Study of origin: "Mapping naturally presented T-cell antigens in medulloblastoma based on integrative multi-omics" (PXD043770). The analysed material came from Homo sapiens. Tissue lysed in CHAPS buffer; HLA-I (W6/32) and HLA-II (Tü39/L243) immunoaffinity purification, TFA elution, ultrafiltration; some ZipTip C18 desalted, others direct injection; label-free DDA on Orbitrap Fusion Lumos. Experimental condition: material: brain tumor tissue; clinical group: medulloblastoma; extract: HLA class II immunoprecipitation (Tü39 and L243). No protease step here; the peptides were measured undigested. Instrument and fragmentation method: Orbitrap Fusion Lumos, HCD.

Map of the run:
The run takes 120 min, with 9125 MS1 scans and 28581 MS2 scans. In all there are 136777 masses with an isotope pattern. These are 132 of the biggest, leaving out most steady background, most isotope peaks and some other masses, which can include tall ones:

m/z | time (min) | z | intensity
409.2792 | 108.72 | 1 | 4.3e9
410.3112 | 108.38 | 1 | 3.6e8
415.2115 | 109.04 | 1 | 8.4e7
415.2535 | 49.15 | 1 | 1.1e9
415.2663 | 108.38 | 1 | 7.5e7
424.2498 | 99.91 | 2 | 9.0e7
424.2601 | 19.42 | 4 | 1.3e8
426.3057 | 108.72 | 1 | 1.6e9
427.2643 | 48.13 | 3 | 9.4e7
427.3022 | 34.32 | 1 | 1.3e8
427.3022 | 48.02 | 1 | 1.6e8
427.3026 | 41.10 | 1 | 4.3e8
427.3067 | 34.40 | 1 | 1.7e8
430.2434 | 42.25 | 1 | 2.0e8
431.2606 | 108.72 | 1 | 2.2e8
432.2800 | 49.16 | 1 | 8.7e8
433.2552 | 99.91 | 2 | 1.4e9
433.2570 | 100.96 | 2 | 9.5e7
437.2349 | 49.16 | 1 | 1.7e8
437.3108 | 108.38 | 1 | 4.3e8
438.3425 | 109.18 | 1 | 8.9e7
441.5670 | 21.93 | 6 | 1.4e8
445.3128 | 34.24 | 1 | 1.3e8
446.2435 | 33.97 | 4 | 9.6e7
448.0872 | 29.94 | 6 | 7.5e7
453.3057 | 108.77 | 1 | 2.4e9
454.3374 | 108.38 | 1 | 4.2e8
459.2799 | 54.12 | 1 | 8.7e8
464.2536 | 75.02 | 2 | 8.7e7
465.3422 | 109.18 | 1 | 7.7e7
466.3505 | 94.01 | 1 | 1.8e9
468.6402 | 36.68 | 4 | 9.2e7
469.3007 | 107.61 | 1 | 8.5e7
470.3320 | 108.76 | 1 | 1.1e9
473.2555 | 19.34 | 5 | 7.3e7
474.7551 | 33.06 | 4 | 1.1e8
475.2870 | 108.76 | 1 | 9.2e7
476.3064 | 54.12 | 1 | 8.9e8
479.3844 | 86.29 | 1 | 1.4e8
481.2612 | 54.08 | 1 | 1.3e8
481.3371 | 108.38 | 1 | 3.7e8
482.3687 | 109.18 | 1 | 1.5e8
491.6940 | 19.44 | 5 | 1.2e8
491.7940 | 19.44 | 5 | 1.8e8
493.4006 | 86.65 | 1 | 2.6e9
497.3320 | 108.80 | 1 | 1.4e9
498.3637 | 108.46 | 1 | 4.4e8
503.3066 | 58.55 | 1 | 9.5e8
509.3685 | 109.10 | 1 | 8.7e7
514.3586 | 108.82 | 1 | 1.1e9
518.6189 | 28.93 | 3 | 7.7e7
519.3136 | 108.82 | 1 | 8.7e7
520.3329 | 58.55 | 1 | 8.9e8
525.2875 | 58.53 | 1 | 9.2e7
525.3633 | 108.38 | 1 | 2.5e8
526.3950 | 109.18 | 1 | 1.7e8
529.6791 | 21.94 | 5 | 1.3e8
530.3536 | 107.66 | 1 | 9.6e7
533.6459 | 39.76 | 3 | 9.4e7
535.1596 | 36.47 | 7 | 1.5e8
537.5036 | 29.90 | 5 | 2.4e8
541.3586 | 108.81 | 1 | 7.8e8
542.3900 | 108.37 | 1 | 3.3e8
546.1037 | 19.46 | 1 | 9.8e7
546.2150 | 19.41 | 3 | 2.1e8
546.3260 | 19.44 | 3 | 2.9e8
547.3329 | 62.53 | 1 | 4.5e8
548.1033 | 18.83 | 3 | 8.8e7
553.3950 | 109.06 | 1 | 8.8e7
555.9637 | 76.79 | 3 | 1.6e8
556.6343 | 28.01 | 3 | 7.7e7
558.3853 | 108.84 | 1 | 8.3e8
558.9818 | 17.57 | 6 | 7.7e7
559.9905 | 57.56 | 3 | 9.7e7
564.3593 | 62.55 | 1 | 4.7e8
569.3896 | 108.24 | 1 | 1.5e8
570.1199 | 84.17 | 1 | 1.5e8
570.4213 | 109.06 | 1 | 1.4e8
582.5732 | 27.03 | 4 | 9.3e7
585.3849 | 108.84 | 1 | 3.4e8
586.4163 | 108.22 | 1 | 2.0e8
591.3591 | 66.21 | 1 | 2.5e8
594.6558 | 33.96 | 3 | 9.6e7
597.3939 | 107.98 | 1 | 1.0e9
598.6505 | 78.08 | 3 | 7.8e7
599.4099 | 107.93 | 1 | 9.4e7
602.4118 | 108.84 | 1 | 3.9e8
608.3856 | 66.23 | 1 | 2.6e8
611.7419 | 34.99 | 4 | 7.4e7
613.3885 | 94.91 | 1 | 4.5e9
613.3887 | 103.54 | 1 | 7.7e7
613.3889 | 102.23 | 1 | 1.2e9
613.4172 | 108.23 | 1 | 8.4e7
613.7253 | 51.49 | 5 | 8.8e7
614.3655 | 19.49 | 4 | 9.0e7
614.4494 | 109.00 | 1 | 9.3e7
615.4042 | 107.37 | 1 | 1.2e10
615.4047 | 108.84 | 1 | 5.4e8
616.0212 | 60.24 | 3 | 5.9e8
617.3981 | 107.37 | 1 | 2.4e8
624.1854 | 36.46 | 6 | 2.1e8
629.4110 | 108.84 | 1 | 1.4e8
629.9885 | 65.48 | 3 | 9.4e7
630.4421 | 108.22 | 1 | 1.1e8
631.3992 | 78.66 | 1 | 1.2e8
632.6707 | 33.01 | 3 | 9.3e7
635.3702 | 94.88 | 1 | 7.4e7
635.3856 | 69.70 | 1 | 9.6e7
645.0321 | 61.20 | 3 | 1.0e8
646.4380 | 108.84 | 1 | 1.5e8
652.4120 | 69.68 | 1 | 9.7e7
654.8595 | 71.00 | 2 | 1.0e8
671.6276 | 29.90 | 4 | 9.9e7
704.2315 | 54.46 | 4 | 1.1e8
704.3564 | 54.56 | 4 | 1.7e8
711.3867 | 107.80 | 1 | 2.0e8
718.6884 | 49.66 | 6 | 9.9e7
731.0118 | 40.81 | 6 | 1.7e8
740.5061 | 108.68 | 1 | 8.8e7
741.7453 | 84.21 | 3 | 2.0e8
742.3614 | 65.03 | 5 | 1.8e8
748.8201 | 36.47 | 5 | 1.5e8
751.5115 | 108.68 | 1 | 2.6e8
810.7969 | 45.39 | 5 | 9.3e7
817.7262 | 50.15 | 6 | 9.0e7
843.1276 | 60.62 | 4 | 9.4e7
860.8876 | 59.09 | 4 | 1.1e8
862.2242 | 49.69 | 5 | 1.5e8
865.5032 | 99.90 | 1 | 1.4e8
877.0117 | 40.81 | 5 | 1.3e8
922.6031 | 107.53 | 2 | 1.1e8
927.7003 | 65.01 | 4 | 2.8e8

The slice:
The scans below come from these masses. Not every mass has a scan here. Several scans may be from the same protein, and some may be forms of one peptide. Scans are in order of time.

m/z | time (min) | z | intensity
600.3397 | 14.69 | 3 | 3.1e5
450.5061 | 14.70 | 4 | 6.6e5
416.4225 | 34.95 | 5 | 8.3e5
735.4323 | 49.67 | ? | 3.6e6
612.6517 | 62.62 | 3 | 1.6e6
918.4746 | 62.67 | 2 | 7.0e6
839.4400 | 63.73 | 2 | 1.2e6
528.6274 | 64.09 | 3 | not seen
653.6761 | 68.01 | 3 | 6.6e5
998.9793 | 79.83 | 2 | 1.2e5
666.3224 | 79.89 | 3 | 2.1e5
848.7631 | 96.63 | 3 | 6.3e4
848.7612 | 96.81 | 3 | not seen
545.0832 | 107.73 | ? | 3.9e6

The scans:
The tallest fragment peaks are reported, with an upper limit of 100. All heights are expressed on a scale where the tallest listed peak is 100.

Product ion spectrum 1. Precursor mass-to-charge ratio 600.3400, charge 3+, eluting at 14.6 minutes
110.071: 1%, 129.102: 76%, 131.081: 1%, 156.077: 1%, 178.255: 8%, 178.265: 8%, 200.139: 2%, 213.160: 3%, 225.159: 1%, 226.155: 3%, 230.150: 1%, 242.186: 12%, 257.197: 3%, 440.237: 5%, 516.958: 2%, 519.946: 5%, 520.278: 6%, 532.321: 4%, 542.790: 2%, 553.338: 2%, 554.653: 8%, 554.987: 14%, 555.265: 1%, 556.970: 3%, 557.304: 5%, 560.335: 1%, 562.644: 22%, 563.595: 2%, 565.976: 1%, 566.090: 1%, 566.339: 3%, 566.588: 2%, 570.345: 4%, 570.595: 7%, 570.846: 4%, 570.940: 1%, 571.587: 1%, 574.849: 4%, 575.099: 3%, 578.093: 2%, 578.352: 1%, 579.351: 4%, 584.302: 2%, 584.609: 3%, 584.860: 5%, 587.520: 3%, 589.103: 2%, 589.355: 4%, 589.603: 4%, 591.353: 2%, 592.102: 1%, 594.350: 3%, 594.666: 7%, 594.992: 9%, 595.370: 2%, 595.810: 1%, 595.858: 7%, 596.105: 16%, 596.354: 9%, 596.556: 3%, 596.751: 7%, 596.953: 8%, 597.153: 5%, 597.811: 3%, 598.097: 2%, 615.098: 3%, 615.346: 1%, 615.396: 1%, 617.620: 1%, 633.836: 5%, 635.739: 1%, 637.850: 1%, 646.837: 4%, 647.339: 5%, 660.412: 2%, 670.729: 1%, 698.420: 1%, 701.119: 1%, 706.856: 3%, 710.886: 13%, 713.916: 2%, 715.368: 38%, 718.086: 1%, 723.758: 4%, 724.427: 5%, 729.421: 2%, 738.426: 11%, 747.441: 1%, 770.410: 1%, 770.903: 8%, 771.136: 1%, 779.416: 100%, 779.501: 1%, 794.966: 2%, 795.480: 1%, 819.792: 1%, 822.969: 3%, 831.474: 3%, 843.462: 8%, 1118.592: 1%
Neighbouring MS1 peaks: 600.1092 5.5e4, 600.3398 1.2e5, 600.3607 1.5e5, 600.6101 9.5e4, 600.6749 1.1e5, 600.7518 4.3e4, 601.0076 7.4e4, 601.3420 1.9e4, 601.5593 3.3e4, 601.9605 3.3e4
Suggested sequence: LKKYVRAEQKDRQH
Match confidence: 0.99
Source protein: Amyloid-beta precursor protein (APP, P05067)
What each peak is: 779.416 y12^2+, 715.368 y11^2+, 562.644 y13^3+, 242.186 b2, 843.462 y13^2+, 770.903 y12-NH3^2+, 594.666 p-NH3^3+, 520.278 y12^3+ 13C, 633.836 y10^2+, 519.946 y12^3+, 440.237 y3, 706.856 y11-NH3^2+, 584.302 y9^2+, 225.159 b2-NH3, 770.410 y12-H2O^2+, 156.077 y1, 110.071 imm. H, 555.265 y4

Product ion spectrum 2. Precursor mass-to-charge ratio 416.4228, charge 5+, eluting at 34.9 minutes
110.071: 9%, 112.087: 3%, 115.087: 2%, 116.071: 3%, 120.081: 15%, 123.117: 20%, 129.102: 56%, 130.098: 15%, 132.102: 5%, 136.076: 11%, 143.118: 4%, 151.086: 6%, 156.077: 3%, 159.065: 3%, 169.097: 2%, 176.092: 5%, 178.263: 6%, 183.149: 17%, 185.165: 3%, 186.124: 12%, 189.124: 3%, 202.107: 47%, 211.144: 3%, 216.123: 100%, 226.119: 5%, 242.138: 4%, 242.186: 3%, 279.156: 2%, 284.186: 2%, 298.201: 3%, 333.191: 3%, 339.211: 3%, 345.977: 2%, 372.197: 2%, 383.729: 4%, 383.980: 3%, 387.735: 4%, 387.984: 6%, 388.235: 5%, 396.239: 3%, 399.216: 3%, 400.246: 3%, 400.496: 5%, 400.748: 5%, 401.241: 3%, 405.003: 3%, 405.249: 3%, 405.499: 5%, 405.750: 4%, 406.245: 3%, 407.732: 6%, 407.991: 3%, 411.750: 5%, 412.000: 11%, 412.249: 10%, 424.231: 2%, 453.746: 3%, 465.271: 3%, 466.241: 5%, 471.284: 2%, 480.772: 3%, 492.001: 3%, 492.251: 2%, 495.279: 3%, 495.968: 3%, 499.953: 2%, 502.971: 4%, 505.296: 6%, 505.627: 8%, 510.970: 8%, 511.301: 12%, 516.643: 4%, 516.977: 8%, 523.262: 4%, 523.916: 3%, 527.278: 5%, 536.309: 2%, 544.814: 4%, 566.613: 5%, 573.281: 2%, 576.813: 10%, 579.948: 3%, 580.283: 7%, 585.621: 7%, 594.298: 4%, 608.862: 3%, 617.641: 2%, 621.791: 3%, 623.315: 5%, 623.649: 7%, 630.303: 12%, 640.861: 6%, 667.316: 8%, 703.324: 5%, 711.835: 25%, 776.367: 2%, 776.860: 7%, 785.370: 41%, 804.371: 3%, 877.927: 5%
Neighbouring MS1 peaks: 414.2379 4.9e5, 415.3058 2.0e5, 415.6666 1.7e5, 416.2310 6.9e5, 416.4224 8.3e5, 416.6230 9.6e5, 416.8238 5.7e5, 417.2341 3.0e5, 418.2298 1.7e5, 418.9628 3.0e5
Suggested sequence: IPLGKFYNNRAHSNYRAG
Match confidence: 0.90
Source protein: Cell migration-inducing and hyaluronan-binding protein (CEMIP, Q8WUJ3)
What each peak is: 785.370 y13^2+, 711.835 y12^2+, 183.149 a2, 120.081 imm. F, 630.303 y11^2+, 136.076 imm. Y, 110.071 imm. H, 667.316 y6, 580.283 y5, 585.621 y15^3+, 776.860 y13-NH3^2+, 623.649 y16^3+ 13C, 703.324 y12-NH3^2+, 877.927 y15^2+, 623.315 y16^3+, 466.241 y4, 566.613 y14^3+, 211.144 b2, 621.791 y11-NH3^2+, 112.087 imm. R-NH3, 333.191 internal-GKF, 804.371 y7, 523.916 y13^3+, 776.367 y13-H2O^2+, 573.281 y10^2+

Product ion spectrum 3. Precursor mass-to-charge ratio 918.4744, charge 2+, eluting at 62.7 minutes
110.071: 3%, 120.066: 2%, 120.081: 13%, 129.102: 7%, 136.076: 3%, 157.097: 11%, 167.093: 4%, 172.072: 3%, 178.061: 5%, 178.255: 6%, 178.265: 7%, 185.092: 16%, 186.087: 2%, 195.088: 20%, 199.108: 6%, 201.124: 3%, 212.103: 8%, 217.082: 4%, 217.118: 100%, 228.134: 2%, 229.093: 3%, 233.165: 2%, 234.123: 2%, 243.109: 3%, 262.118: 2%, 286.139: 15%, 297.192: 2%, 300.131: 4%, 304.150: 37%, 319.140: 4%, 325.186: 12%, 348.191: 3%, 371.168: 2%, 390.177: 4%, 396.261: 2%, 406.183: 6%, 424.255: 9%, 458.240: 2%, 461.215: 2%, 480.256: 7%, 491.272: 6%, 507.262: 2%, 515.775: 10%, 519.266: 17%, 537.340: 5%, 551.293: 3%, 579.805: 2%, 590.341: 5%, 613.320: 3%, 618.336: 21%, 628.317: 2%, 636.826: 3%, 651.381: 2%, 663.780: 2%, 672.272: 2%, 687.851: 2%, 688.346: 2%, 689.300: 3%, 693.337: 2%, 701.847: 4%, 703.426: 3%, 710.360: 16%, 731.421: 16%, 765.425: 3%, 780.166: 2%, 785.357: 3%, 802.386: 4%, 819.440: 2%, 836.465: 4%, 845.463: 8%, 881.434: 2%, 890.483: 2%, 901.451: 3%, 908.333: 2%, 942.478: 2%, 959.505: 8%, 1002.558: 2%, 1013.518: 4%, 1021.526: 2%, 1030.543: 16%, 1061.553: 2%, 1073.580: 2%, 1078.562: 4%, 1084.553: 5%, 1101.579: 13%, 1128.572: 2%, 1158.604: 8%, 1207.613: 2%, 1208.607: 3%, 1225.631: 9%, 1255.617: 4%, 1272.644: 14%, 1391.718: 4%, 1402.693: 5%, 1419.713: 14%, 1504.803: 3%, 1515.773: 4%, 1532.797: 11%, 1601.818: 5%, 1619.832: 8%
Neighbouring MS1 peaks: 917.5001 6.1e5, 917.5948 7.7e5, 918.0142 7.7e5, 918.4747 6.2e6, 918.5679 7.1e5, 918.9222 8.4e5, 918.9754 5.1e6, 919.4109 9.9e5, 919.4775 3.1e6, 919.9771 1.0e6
Suggested sequence: GHPNIVINNAAGNFISPT
Match confidence: 0.99
Source protein: 2,4-dienoyl-CoA reductase [(3E)-enoyl-CoA-producing], mitochondrial (DECR1, Q16698)
What each peak is: 217.118 y2, 304.150 y3, 618.336 b6, 195.088 b2, 519.266 b5, 731.421 b7, 710.360 b14^2+, 1030.543 b10, 185.092 internal-SP, 286.139 y3-H2O, 1419.713 b14, 1272.644 b13, 1101.579 b11, 120.081 imm. F, 325.186 internal-PNI, 157.097 internal-SP-CO, 1532.797 b15, 515.775 b10^2+, 424.255 internal-PNIV, 212.103 internal-PN, 959.505 b9, 1619.832 b16, 1158.604 b12, 845.463 b8, 480.256 b9^2+, 199.108 y2-H2O, 491.272 a5, 406.183 b4, 1402.693 b14-NH3, 1601.818 b16-H2O, 590.341 a6, 537.340 internal-PNIVI, 1084.553 b11-NH3, 319.140 internal-GNF, 1515.773 b15-NH3, 1391.718 a14, 167.093 a2, 300.131 internal-NNA, 390.177 internal-AGNF, 1255.617 b13-NH3, 701.847 b14-NH3^2+, 1013.518 b10-NH3, 1504.803 a15, 243.109 internal-AGN, 229.093 internal-NN, 703.426 a7, 551.293 b11^2+, 348.191 internal-FIS, 201.124 internal-IS, 172.072 internal-GN, 636.826 b13^2+, 110.071 imm. H, 628.317 b13-NH3^2+, 942.478 b9-NH3, 371.168 internal-NNAA, 120.066 y1, 234.123 internal-NF-CO, 262.118 internal-NF, 579.805 b12^2+, 651.381 internal-PNIVIN, 228.134 internal-NI, 507.262 b10-NH3^2+, 186.087 internal-NA, 1073.580 a11

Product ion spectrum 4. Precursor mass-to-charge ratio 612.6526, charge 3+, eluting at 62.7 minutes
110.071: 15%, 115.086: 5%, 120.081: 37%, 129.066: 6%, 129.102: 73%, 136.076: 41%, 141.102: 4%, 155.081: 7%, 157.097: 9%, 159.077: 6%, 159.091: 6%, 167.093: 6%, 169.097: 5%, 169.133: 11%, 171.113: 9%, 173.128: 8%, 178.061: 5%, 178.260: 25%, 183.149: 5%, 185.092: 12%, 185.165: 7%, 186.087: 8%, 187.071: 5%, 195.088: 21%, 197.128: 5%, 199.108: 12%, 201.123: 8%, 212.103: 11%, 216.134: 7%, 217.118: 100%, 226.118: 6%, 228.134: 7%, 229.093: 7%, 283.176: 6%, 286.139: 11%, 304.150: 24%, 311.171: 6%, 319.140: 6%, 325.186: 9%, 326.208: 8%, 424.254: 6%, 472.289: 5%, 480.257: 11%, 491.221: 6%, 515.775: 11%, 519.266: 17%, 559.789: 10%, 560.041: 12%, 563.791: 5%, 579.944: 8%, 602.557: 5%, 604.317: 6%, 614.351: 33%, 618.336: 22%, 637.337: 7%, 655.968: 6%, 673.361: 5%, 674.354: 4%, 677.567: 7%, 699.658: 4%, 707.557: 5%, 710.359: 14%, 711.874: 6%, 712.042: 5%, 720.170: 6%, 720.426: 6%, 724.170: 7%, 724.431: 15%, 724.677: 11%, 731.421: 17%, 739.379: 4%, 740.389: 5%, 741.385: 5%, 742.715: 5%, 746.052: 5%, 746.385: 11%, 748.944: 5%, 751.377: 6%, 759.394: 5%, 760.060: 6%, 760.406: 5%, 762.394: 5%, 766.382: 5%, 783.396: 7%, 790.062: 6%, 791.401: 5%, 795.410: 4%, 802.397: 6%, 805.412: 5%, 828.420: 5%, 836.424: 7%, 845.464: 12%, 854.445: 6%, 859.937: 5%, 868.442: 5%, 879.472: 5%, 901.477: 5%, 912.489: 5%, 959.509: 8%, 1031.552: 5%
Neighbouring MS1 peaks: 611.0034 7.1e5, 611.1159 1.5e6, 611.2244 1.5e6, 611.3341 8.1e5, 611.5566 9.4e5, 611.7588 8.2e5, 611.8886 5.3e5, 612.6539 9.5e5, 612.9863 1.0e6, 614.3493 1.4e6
Same neutral mass as scan 3, at another charge and at about the same time. Recurring here: scan 3's b7, b8, b9, b9^2+, b10^2+, b14^2+, y2 and y3.
Suggested sequence: GHPNIVINNAAGNFISPT
Match confidence: 0.99
Source protein: 2,4-dienoyl-CoA reductase [(3E)-enoyl-CoA-producing], mitochondrial (DECR1, Q16698)
What each peak is: 217.118 y2, 120.081 imm. F, 304.150 y3, 618.336 b6, 195.088 b2, 731.421 b7, 519.266 b5, 110.071 imm. H, 710.359 b14^2+, 845.464 b8, 199.108 y2-H2O, 480.257 b9^2+, 515.775 b10^2+, 286.139 y3-H2O, 325.186 internal-PNI, 959.509 b9, 424.254 internal-PNIV, 167.093 a2, 319.140 internal-GNF

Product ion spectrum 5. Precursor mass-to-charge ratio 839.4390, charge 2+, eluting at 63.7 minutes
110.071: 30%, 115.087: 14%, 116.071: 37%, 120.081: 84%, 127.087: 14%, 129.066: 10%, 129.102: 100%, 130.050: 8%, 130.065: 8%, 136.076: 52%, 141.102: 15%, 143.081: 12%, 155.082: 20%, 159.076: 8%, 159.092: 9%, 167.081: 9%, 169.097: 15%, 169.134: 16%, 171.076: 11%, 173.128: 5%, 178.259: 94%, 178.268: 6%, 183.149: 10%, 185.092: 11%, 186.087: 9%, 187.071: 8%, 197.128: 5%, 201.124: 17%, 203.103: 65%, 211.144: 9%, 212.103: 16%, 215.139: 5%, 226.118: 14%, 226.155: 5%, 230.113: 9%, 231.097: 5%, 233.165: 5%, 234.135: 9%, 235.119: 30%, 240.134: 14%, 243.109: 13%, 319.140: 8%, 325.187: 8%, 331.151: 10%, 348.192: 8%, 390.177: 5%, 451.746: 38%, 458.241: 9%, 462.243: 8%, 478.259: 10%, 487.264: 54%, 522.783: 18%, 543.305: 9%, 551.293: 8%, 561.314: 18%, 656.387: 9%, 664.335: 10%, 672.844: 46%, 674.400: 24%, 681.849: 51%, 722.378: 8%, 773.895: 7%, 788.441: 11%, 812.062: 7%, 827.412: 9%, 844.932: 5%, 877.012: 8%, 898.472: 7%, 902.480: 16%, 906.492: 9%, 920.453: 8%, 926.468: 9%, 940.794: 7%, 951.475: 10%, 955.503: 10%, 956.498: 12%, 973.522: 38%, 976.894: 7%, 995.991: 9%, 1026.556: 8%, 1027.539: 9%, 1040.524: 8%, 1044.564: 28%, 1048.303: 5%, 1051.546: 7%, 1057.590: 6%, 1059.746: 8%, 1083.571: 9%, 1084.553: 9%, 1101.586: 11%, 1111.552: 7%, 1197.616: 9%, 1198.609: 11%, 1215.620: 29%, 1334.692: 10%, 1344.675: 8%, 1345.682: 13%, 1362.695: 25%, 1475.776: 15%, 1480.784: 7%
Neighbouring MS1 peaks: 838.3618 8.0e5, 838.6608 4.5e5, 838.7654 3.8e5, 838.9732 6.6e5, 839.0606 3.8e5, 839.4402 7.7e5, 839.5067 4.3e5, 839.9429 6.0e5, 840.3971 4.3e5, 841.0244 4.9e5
Suggested sequence: HPNIVINNAAGNFISP
Match confidence: 0.99
Source protein: 2,4-dienoyl-CoA reductase [(3E)-enoyl-CoA-producing], mitochondrial (DECR1, Q16698)
What each peak is: 120.081 imm. F, 203.103 y2, 487.264 b9^2+, 681.849 b13^2+, 672.844 b13-H2O^2+, 973.522 b9, 451.746 b8^2+, 116.071 y1, 235.119 b2, 110.071 imm. H, 1215.620 b12, 1044.564 b10, 1362.695 b13, 674.400 b6, 561.314 b5, 522.783 b10^2+, 201.124 internal-IS, 212.103 internal-PN, 902.480 b8, 1475.776 b14, 115.087 internal-AA-CO, 243.109 internal-AGN, 1345.682 b13-H2O 13C, 143.081 internal-AA, 956.498 b9-NH3, 185.092 y2-H2O, 1101.586 b11, 788.441 b7, 1198.609 b12-H2O 13C, 478.259 b9-H2O^2+, 331.151 b3-H2O, 129.066 internal-AG, 955.503 b9-H2O, 1334.692 a13, 1197.616 b12-H2O, 186.087 internal-NA, 1084.553 b11-NH3, 1027.539 b10-NH3, 656.387 b6-H2O, 543.305 b5-H2O, 1083.571 b11-H2O, 348.192 internal-FIS, 325.187 internal-PNI, 462.243 b4, 1026.556 b10-H2O, 551.293 b11^2+, 319.140 internal-GNF, 1344.675 b13-H2O, 390.177 internal-AGNF, 173.128 internal-IS-CO

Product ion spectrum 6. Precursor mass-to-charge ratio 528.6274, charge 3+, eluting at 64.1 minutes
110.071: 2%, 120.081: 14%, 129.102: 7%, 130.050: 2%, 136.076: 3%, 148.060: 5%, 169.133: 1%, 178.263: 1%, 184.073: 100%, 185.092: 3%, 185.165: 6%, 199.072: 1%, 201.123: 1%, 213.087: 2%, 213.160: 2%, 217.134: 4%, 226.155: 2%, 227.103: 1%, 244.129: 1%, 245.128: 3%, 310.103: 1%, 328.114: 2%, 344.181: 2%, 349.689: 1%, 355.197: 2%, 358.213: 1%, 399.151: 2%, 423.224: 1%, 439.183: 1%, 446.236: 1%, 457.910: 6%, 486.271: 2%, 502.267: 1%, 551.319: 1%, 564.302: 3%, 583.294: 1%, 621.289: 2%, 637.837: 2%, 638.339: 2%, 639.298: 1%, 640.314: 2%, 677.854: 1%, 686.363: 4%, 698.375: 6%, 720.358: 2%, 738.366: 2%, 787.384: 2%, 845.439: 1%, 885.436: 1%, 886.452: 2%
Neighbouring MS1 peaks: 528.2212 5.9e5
Suggested sequence: IVPFLQVFGHGKANG
Match confidence: 0.99
Source protein: Solute carrier family 12 member 7 (SLC12A7, Q9Y666) (or a close relative)
What each peak is: 120.081 imm. F, 185.165 a2, 457.910 y13^3+, 686.363 y13^2+, 564.302 y11^2+, 213.160 b2, 640.314 y7, 110.071 imm. H, 886.452 y9, 637.837 y12^2+, 638.339 y12^2+ 13C, 787.384 y8, 446.236 y5, 677.854 y13-NH3^2+, 583.294 y6
Likely co-fragmented peptide: DPPEVTVFPKEPVE [z=3] - 148.060 y1, 213.087 b2, 344.181 y3, 439.183 b4, 639.298 b6, 698.375 y6, 738.366 b7, 845.439 y7, 885.436 b8

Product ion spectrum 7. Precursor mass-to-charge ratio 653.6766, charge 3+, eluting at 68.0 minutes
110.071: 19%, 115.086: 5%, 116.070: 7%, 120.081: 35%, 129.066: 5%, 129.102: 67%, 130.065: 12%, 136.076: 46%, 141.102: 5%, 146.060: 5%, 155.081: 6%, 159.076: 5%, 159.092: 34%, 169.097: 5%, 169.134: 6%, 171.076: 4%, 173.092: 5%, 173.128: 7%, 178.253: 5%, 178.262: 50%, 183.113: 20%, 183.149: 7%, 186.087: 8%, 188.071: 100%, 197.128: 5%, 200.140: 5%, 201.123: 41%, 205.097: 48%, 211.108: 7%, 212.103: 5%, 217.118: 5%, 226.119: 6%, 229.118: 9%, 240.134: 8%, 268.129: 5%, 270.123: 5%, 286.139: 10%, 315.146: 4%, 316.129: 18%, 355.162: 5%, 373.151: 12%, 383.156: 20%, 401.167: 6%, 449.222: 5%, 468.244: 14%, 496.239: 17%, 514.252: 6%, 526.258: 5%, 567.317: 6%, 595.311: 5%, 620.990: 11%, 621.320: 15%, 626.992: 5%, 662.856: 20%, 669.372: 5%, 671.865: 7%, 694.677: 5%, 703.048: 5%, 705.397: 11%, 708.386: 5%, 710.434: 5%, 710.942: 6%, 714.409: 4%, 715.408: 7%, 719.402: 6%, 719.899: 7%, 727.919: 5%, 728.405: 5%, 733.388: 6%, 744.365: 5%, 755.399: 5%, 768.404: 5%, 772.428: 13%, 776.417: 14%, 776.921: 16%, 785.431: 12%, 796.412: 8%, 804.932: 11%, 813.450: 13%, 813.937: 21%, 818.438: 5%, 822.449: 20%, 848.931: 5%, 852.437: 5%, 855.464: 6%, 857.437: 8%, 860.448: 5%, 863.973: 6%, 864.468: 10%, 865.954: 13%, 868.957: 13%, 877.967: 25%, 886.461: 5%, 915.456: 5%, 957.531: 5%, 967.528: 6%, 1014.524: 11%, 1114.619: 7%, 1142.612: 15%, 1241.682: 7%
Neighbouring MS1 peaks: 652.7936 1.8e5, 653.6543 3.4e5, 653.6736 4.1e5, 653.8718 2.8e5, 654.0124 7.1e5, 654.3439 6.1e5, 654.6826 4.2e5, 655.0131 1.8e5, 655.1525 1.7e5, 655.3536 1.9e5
Suggested sequence: EVGDIVKVTRMNINGQW
Match confidence: 0.99
Source protein: Crk-like protein (CRKL, P46109)
What each peak is: 205.097 y1, 201.123 a2, 159.092 imm. W, 877.967 b16^2+, 813.937 b15^2+, 383.156 b4-H2O, 662.856 b12-H2O^2+, 316.129 y2-NH3, 496.239 b5-H2O, 776.921 b14-NH3^2+, 776.417 b14-H2O^2+, 865.954 y15^2+, 868.957 b16-H2O^2+, 785.431 b14^2+, 373.151 y3-NH3, 804.932 b15-H2O^2+, 286.139 b3, 229.118 b2, 857.437 y15-NH3^2+, 211.108 b2-H2O, 671.865 b12^2+, 719.899 b13-NH3^2+, 514.252 b5, 401.167 b4, 719.402 b13-H2O^2+, 595.311 b6-H2O, 728.405 b13^2+, 268.129 b3-H2O, 315.146 y2-H2O

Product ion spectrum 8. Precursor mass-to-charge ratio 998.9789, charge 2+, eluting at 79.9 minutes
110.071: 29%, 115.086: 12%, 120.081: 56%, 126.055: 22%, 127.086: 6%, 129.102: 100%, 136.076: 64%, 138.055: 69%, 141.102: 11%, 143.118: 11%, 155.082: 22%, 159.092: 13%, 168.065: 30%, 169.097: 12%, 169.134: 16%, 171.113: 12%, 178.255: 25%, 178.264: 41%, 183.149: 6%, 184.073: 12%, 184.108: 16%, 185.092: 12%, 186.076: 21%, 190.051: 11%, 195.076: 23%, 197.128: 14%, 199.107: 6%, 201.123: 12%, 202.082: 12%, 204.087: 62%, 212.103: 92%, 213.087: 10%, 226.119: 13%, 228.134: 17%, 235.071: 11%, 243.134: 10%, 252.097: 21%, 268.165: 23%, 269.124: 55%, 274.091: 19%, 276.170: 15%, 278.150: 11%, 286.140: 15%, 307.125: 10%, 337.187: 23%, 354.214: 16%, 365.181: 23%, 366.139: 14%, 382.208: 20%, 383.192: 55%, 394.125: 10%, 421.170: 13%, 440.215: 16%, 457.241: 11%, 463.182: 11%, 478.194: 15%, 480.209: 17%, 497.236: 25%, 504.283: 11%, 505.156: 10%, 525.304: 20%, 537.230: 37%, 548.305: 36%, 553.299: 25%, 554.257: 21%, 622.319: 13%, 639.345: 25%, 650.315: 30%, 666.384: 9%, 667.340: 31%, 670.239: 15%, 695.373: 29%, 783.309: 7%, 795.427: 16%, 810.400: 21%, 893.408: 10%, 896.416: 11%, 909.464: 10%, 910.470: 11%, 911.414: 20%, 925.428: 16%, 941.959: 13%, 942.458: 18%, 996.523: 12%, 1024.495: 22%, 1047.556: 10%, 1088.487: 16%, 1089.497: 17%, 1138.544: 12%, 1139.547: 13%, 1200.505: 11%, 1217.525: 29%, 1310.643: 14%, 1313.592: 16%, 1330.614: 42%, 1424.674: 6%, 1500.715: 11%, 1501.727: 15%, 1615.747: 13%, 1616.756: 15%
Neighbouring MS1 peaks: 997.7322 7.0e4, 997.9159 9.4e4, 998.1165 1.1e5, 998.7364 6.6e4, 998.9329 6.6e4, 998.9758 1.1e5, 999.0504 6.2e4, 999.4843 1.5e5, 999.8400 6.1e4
Suggested sequence: NPGLDGIIEYDDFKLNSS
Match confidence: 0.99
Source protein: Nuclear factor NF-kappa-B p100 subunit (NFKB2, Q00653)
What each peak is: 212.103 b2, 136.076 imm. Y, 120.081 imm. F, 383.192 internal-PGLD, 269.124 b3, 1330.614 y11, 537.230 b6-NH3, 548.305 y5, 667.340 b7, 650.315 b7-NH3, 1217.525 y10, 695.373 y6, 639.345 a7, 497.236 b5, 553.299 internal-PGLDGI, 195.076 b2-NH3, 365.181 b4-NH3, 268.165 internal-PGL, 554.257 b6, 252.097 b3-NH3, 810.400 y7, 382.208 b4, 942.458 y17^2+ 13C, 480.209 b5-NH3, 1089.497 y9 13C, 354.214 a4, 925.428 y8, 1313.592 y11-NH3, 440.215 internal-PGLDG, 1088.487 y9, 184.108 a2, 286.140 internal-GLD, 1501.727 y13 13C, 1616.756 y14 13C, 941.959 y17^2+, 1615.747 y14, 504.283 internal-DFKL, 910.470 b9 13C, 1200.505 y10-NH3, 1500.715 y13, 394.125 internal-YDD, 307.125 y3, 909.464 b9

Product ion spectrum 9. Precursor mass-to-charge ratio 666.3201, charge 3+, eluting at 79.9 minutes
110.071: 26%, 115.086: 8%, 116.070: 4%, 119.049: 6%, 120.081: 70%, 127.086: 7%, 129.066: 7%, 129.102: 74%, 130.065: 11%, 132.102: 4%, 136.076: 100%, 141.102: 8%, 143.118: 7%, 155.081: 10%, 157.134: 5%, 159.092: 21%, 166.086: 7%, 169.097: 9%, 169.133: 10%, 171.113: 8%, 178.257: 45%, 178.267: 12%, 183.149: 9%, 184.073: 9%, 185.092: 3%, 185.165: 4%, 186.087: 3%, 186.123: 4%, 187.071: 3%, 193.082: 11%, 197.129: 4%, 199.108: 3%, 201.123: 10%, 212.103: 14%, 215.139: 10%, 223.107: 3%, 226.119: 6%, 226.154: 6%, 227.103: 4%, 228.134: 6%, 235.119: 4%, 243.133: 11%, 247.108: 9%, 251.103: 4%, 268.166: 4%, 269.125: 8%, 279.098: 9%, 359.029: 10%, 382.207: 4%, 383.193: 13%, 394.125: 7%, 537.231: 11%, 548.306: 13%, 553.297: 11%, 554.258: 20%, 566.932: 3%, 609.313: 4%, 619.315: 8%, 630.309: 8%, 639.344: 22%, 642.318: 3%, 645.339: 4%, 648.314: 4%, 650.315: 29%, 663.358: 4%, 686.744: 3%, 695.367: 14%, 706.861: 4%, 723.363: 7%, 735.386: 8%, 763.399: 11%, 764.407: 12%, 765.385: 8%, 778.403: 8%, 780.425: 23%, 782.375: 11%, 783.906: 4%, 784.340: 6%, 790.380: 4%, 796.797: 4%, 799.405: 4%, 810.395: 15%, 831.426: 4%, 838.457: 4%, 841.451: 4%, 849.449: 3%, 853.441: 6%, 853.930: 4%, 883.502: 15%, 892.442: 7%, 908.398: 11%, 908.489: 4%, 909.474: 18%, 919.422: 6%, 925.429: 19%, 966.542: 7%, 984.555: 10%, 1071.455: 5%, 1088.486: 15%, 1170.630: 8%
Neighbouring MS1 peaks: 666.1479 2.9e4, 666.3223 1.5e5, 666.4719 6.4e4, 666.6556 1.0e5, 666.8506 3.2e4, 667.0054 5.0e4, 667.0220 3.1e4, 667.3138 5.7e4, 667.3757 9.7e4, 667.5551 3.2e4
Same neutral mass as scan 8, at another charge and at about the same time. Shared peaks include that scan's b4, b6, b9, y5, y6, y7, y8 and y9.
Suggested sequence: NPGLDGIIEYDDFKLNSS
Match confidence: 0.99
Source protein: Nuclear factor NF-kappa-B p100 subunit (NFKB2, Q00653)
What each peak is: 136.076 imm. Y, 120.081 imm. F, 650.315 b7-NH3, 780.425 b8, 554.258 b6, 925.429 y8, 909.474 b9, 810.395 y7, 1088.486 y9, 695.367 y6, 212.103 b2, 548.306 y5, 383.193 internal-PGLD, 763.399 b8-NH3, 553.297 internal-PGLDGI, 908.398 y8-NH3, 537.231 b6-NH3, 193.082 y2, 269.125 b3, 394.125 internal-YDD, 892.442 b9-NH3, 1071.455 y9-NH3, 268.166 internal-PGL, 382.207 b4

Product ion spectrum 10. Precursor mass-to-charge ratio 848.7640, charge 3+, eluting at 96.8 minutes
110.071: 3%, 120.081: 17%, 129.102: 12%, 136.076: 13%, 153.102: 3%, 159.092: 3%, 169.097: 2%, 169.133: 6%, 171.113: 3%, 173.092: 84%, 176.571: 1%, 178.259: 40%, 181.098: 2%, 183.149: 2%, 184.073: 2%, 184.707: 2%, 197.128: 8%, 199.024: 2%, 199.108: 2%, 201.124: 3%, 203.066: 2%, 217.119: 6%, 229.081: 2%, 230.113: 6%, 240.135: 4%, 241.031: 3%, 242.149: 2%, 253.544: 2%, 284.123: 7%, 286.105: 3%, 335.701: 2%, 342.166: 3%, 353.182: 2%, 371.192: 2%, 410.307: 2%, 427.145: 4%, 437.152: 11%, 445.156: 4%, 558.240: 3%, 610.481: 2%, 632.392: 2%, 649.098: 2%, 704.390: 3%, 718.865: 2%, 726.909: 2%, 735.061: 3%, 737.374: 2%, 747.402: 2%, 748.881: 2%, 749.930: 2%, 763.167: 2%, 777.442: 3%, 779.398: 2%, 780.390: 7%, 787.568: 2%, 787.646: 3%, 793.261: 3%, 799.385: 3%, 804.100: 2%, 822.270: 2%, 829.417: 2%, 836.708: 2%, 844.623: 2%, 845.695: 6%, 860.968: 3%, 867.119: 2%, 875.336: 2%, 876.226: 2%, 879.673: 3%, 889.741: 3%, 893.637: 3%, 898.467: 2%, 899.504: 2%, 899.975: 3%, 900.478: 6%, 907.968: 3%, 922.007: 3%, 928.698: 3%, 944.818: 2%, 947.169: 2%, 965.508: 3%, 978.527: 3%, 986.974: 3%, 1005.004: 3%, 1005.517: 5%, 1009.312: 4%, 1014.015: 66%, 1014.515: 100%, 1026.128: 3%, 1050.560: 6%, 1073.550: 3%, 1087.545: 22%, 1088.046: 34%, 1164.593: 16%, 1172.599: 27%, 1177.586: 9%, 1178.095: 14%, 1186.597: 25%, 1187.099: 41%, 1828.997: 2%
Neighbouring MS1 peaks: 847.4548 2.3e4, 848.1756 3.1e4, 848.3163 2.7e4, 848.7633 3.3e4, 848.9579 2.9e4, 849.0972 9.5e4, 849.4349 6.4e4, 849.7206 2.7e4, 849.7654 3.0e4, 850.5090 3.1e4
Suggested sequence: [+42.0106]-ADSELQLVEQRIRSFPDFPTPG
Match confidence: 0.90
Source protein: Adenine phosphoribosyltransferase (APRT, P07741)
What each peak is: 1014.515 b17^2+ 13C, 173.092 y2, 1014.015 b17^2+, 1187.099 b20^2+ 13C, 1088.046 b18^2+ 13C, 1186.597 b20^2+, 1087.545 b18^2+, 120.081 imm. F, 1178.095 b20-H2O^2+ 13C, 1177.586 b20-H2O^2+, 1050.560 y18^2+, 427.145 b4-H2O, 445.156 b4, 1005.004 b17-H2O^2+, 558.240 b5, 907.968 b15^2+, 799.385 b7, 371.192 y4, 353.182 y4-H2O, 229.081 b2

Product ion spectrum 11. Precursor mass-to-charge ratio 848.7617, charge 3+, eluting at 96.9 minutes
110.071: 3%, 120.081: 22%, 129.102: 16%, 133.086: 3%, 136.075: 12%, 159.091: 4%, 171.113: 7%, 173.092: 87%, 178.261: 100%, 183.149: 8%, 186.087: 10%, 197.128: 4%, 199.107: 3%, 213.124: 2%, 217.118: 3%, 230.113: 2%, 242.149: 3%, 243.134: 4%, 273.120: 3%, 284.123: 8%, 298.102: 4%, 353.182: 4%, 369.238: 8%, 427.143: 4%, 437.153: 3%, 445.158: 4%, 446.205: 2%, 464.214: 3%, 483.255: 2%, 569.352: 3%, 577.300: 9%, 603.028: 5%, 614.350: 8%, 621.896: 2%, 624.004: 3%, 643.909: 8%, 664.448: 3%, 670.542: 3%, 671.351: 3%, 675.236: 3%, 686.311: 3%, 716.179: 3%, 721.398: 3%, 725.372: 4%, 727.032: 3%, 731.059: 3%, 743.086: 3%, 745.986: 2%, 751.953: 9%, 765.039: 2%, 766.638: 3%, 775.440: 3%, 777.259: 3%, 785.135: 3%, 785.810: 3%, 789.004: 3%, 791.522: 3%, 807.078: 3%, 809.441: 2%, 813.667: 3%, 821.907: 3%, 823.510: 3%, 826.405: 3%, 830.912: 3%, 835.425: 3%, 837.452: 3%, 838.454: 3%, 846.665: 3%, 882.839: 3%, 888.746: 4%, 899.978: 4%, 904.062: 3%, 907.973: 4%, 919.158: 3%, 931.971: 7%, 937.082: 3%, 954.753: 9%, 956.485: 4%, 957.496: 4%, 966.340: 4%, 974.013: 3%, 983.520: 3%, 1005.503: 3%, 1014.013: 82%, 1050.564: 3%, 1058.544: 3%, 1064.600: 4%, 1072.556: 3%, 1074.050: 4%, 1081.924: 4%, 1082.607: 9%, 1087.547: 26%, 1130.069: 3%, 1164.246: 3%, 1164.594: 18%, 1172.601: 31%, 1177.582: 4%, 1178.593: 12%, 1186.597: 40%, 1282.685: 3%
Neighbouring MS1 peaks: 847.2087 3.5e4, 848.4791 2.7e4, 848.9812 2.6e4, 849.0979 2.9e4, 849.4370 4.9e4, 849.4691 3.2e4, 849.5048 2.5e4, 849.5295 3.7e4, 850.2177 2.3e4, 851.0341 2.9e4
Same precursor as scan 10 and at about the same time. Shared peaks include that scan's b4, b15^2+, b17^2+, b18^2+, b20^2+, y2 and y18^2+.
Suggested sequence: [+42.0106]-ADSELQLVEQRIRSFPDFPTPG
Match confidence: 0.90
Source protein: Adenine phosphoribosyltransferase (APRT, P07741)
What each peak is: 173.092 y2, 1014.013 b17^2+, 1186.597 b20^2+, 1087.547 b18^2+, 120.081 imm. F, 353.182 y4-H2O, 1177.582 b20-H2O^2+, 907.973 b15^2+, 445.158 b4, 427.143 b4-H2O, 298.102 b3-H2O, 1005.503 b17-NH3^2+, 1050.564 y18^2+

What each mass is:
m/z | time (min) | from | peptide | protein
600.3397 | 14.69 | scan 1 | LKKYVRAEQKDRQH | APP
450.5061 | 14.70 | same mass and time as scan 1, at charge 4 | LKKYVRAEQKDRQH | APP
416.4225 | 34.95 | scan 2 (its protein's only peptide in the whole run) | IPLGKFYNNRAHSNYRAG | CEMIP (rests on one peptide)
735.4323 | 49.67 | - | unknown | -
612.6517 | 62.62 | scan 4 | GHPNIVINNAAGNFISPT | DECR1
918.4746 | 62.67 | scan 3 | GHPNIVINNAAGNFISPT | DECR1
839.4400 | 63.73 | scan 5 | HPNIVINNAAGNFISP | DECR1
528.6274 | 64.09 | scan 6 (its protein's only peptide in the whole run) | IVPFLQVFGHGKANG | SLC12A7 (or a close relative) (rests on one peptide)
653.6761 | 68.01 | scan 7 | EVGDIVKVTRMNINGQW | CRKL
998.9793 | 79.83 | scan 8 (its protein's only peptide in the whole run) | NPGLDGIIEYDDFKLNSS | NFKB2 (rests on one peptide)
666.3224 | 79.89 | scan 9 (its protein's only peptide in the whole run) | NPGLDGIIEYDDFKLNSS | NFKB2 (rests on one peptide)
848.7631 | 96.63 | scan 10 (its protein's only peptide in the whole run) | [+42.0106]-ADSELQLVEQRIRSFPDFPTPG | APRT (rests on one peptide)
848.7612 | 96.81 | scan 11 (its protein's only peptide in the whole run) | [+42.0106]-ADSELQLVEQRIRSFPDFPTPG | APRT (rests on one peptide)
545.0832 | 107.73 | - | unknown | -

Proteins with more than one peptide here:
- Scans 3, 4 and 5: 2 peptides of 2,4-dienoyl-CoA reductase [(3E)-enoyl-CoA-producing], mitochondrial (DECR1, Q16698). These scans cover residues 136-153 of its 335 residues.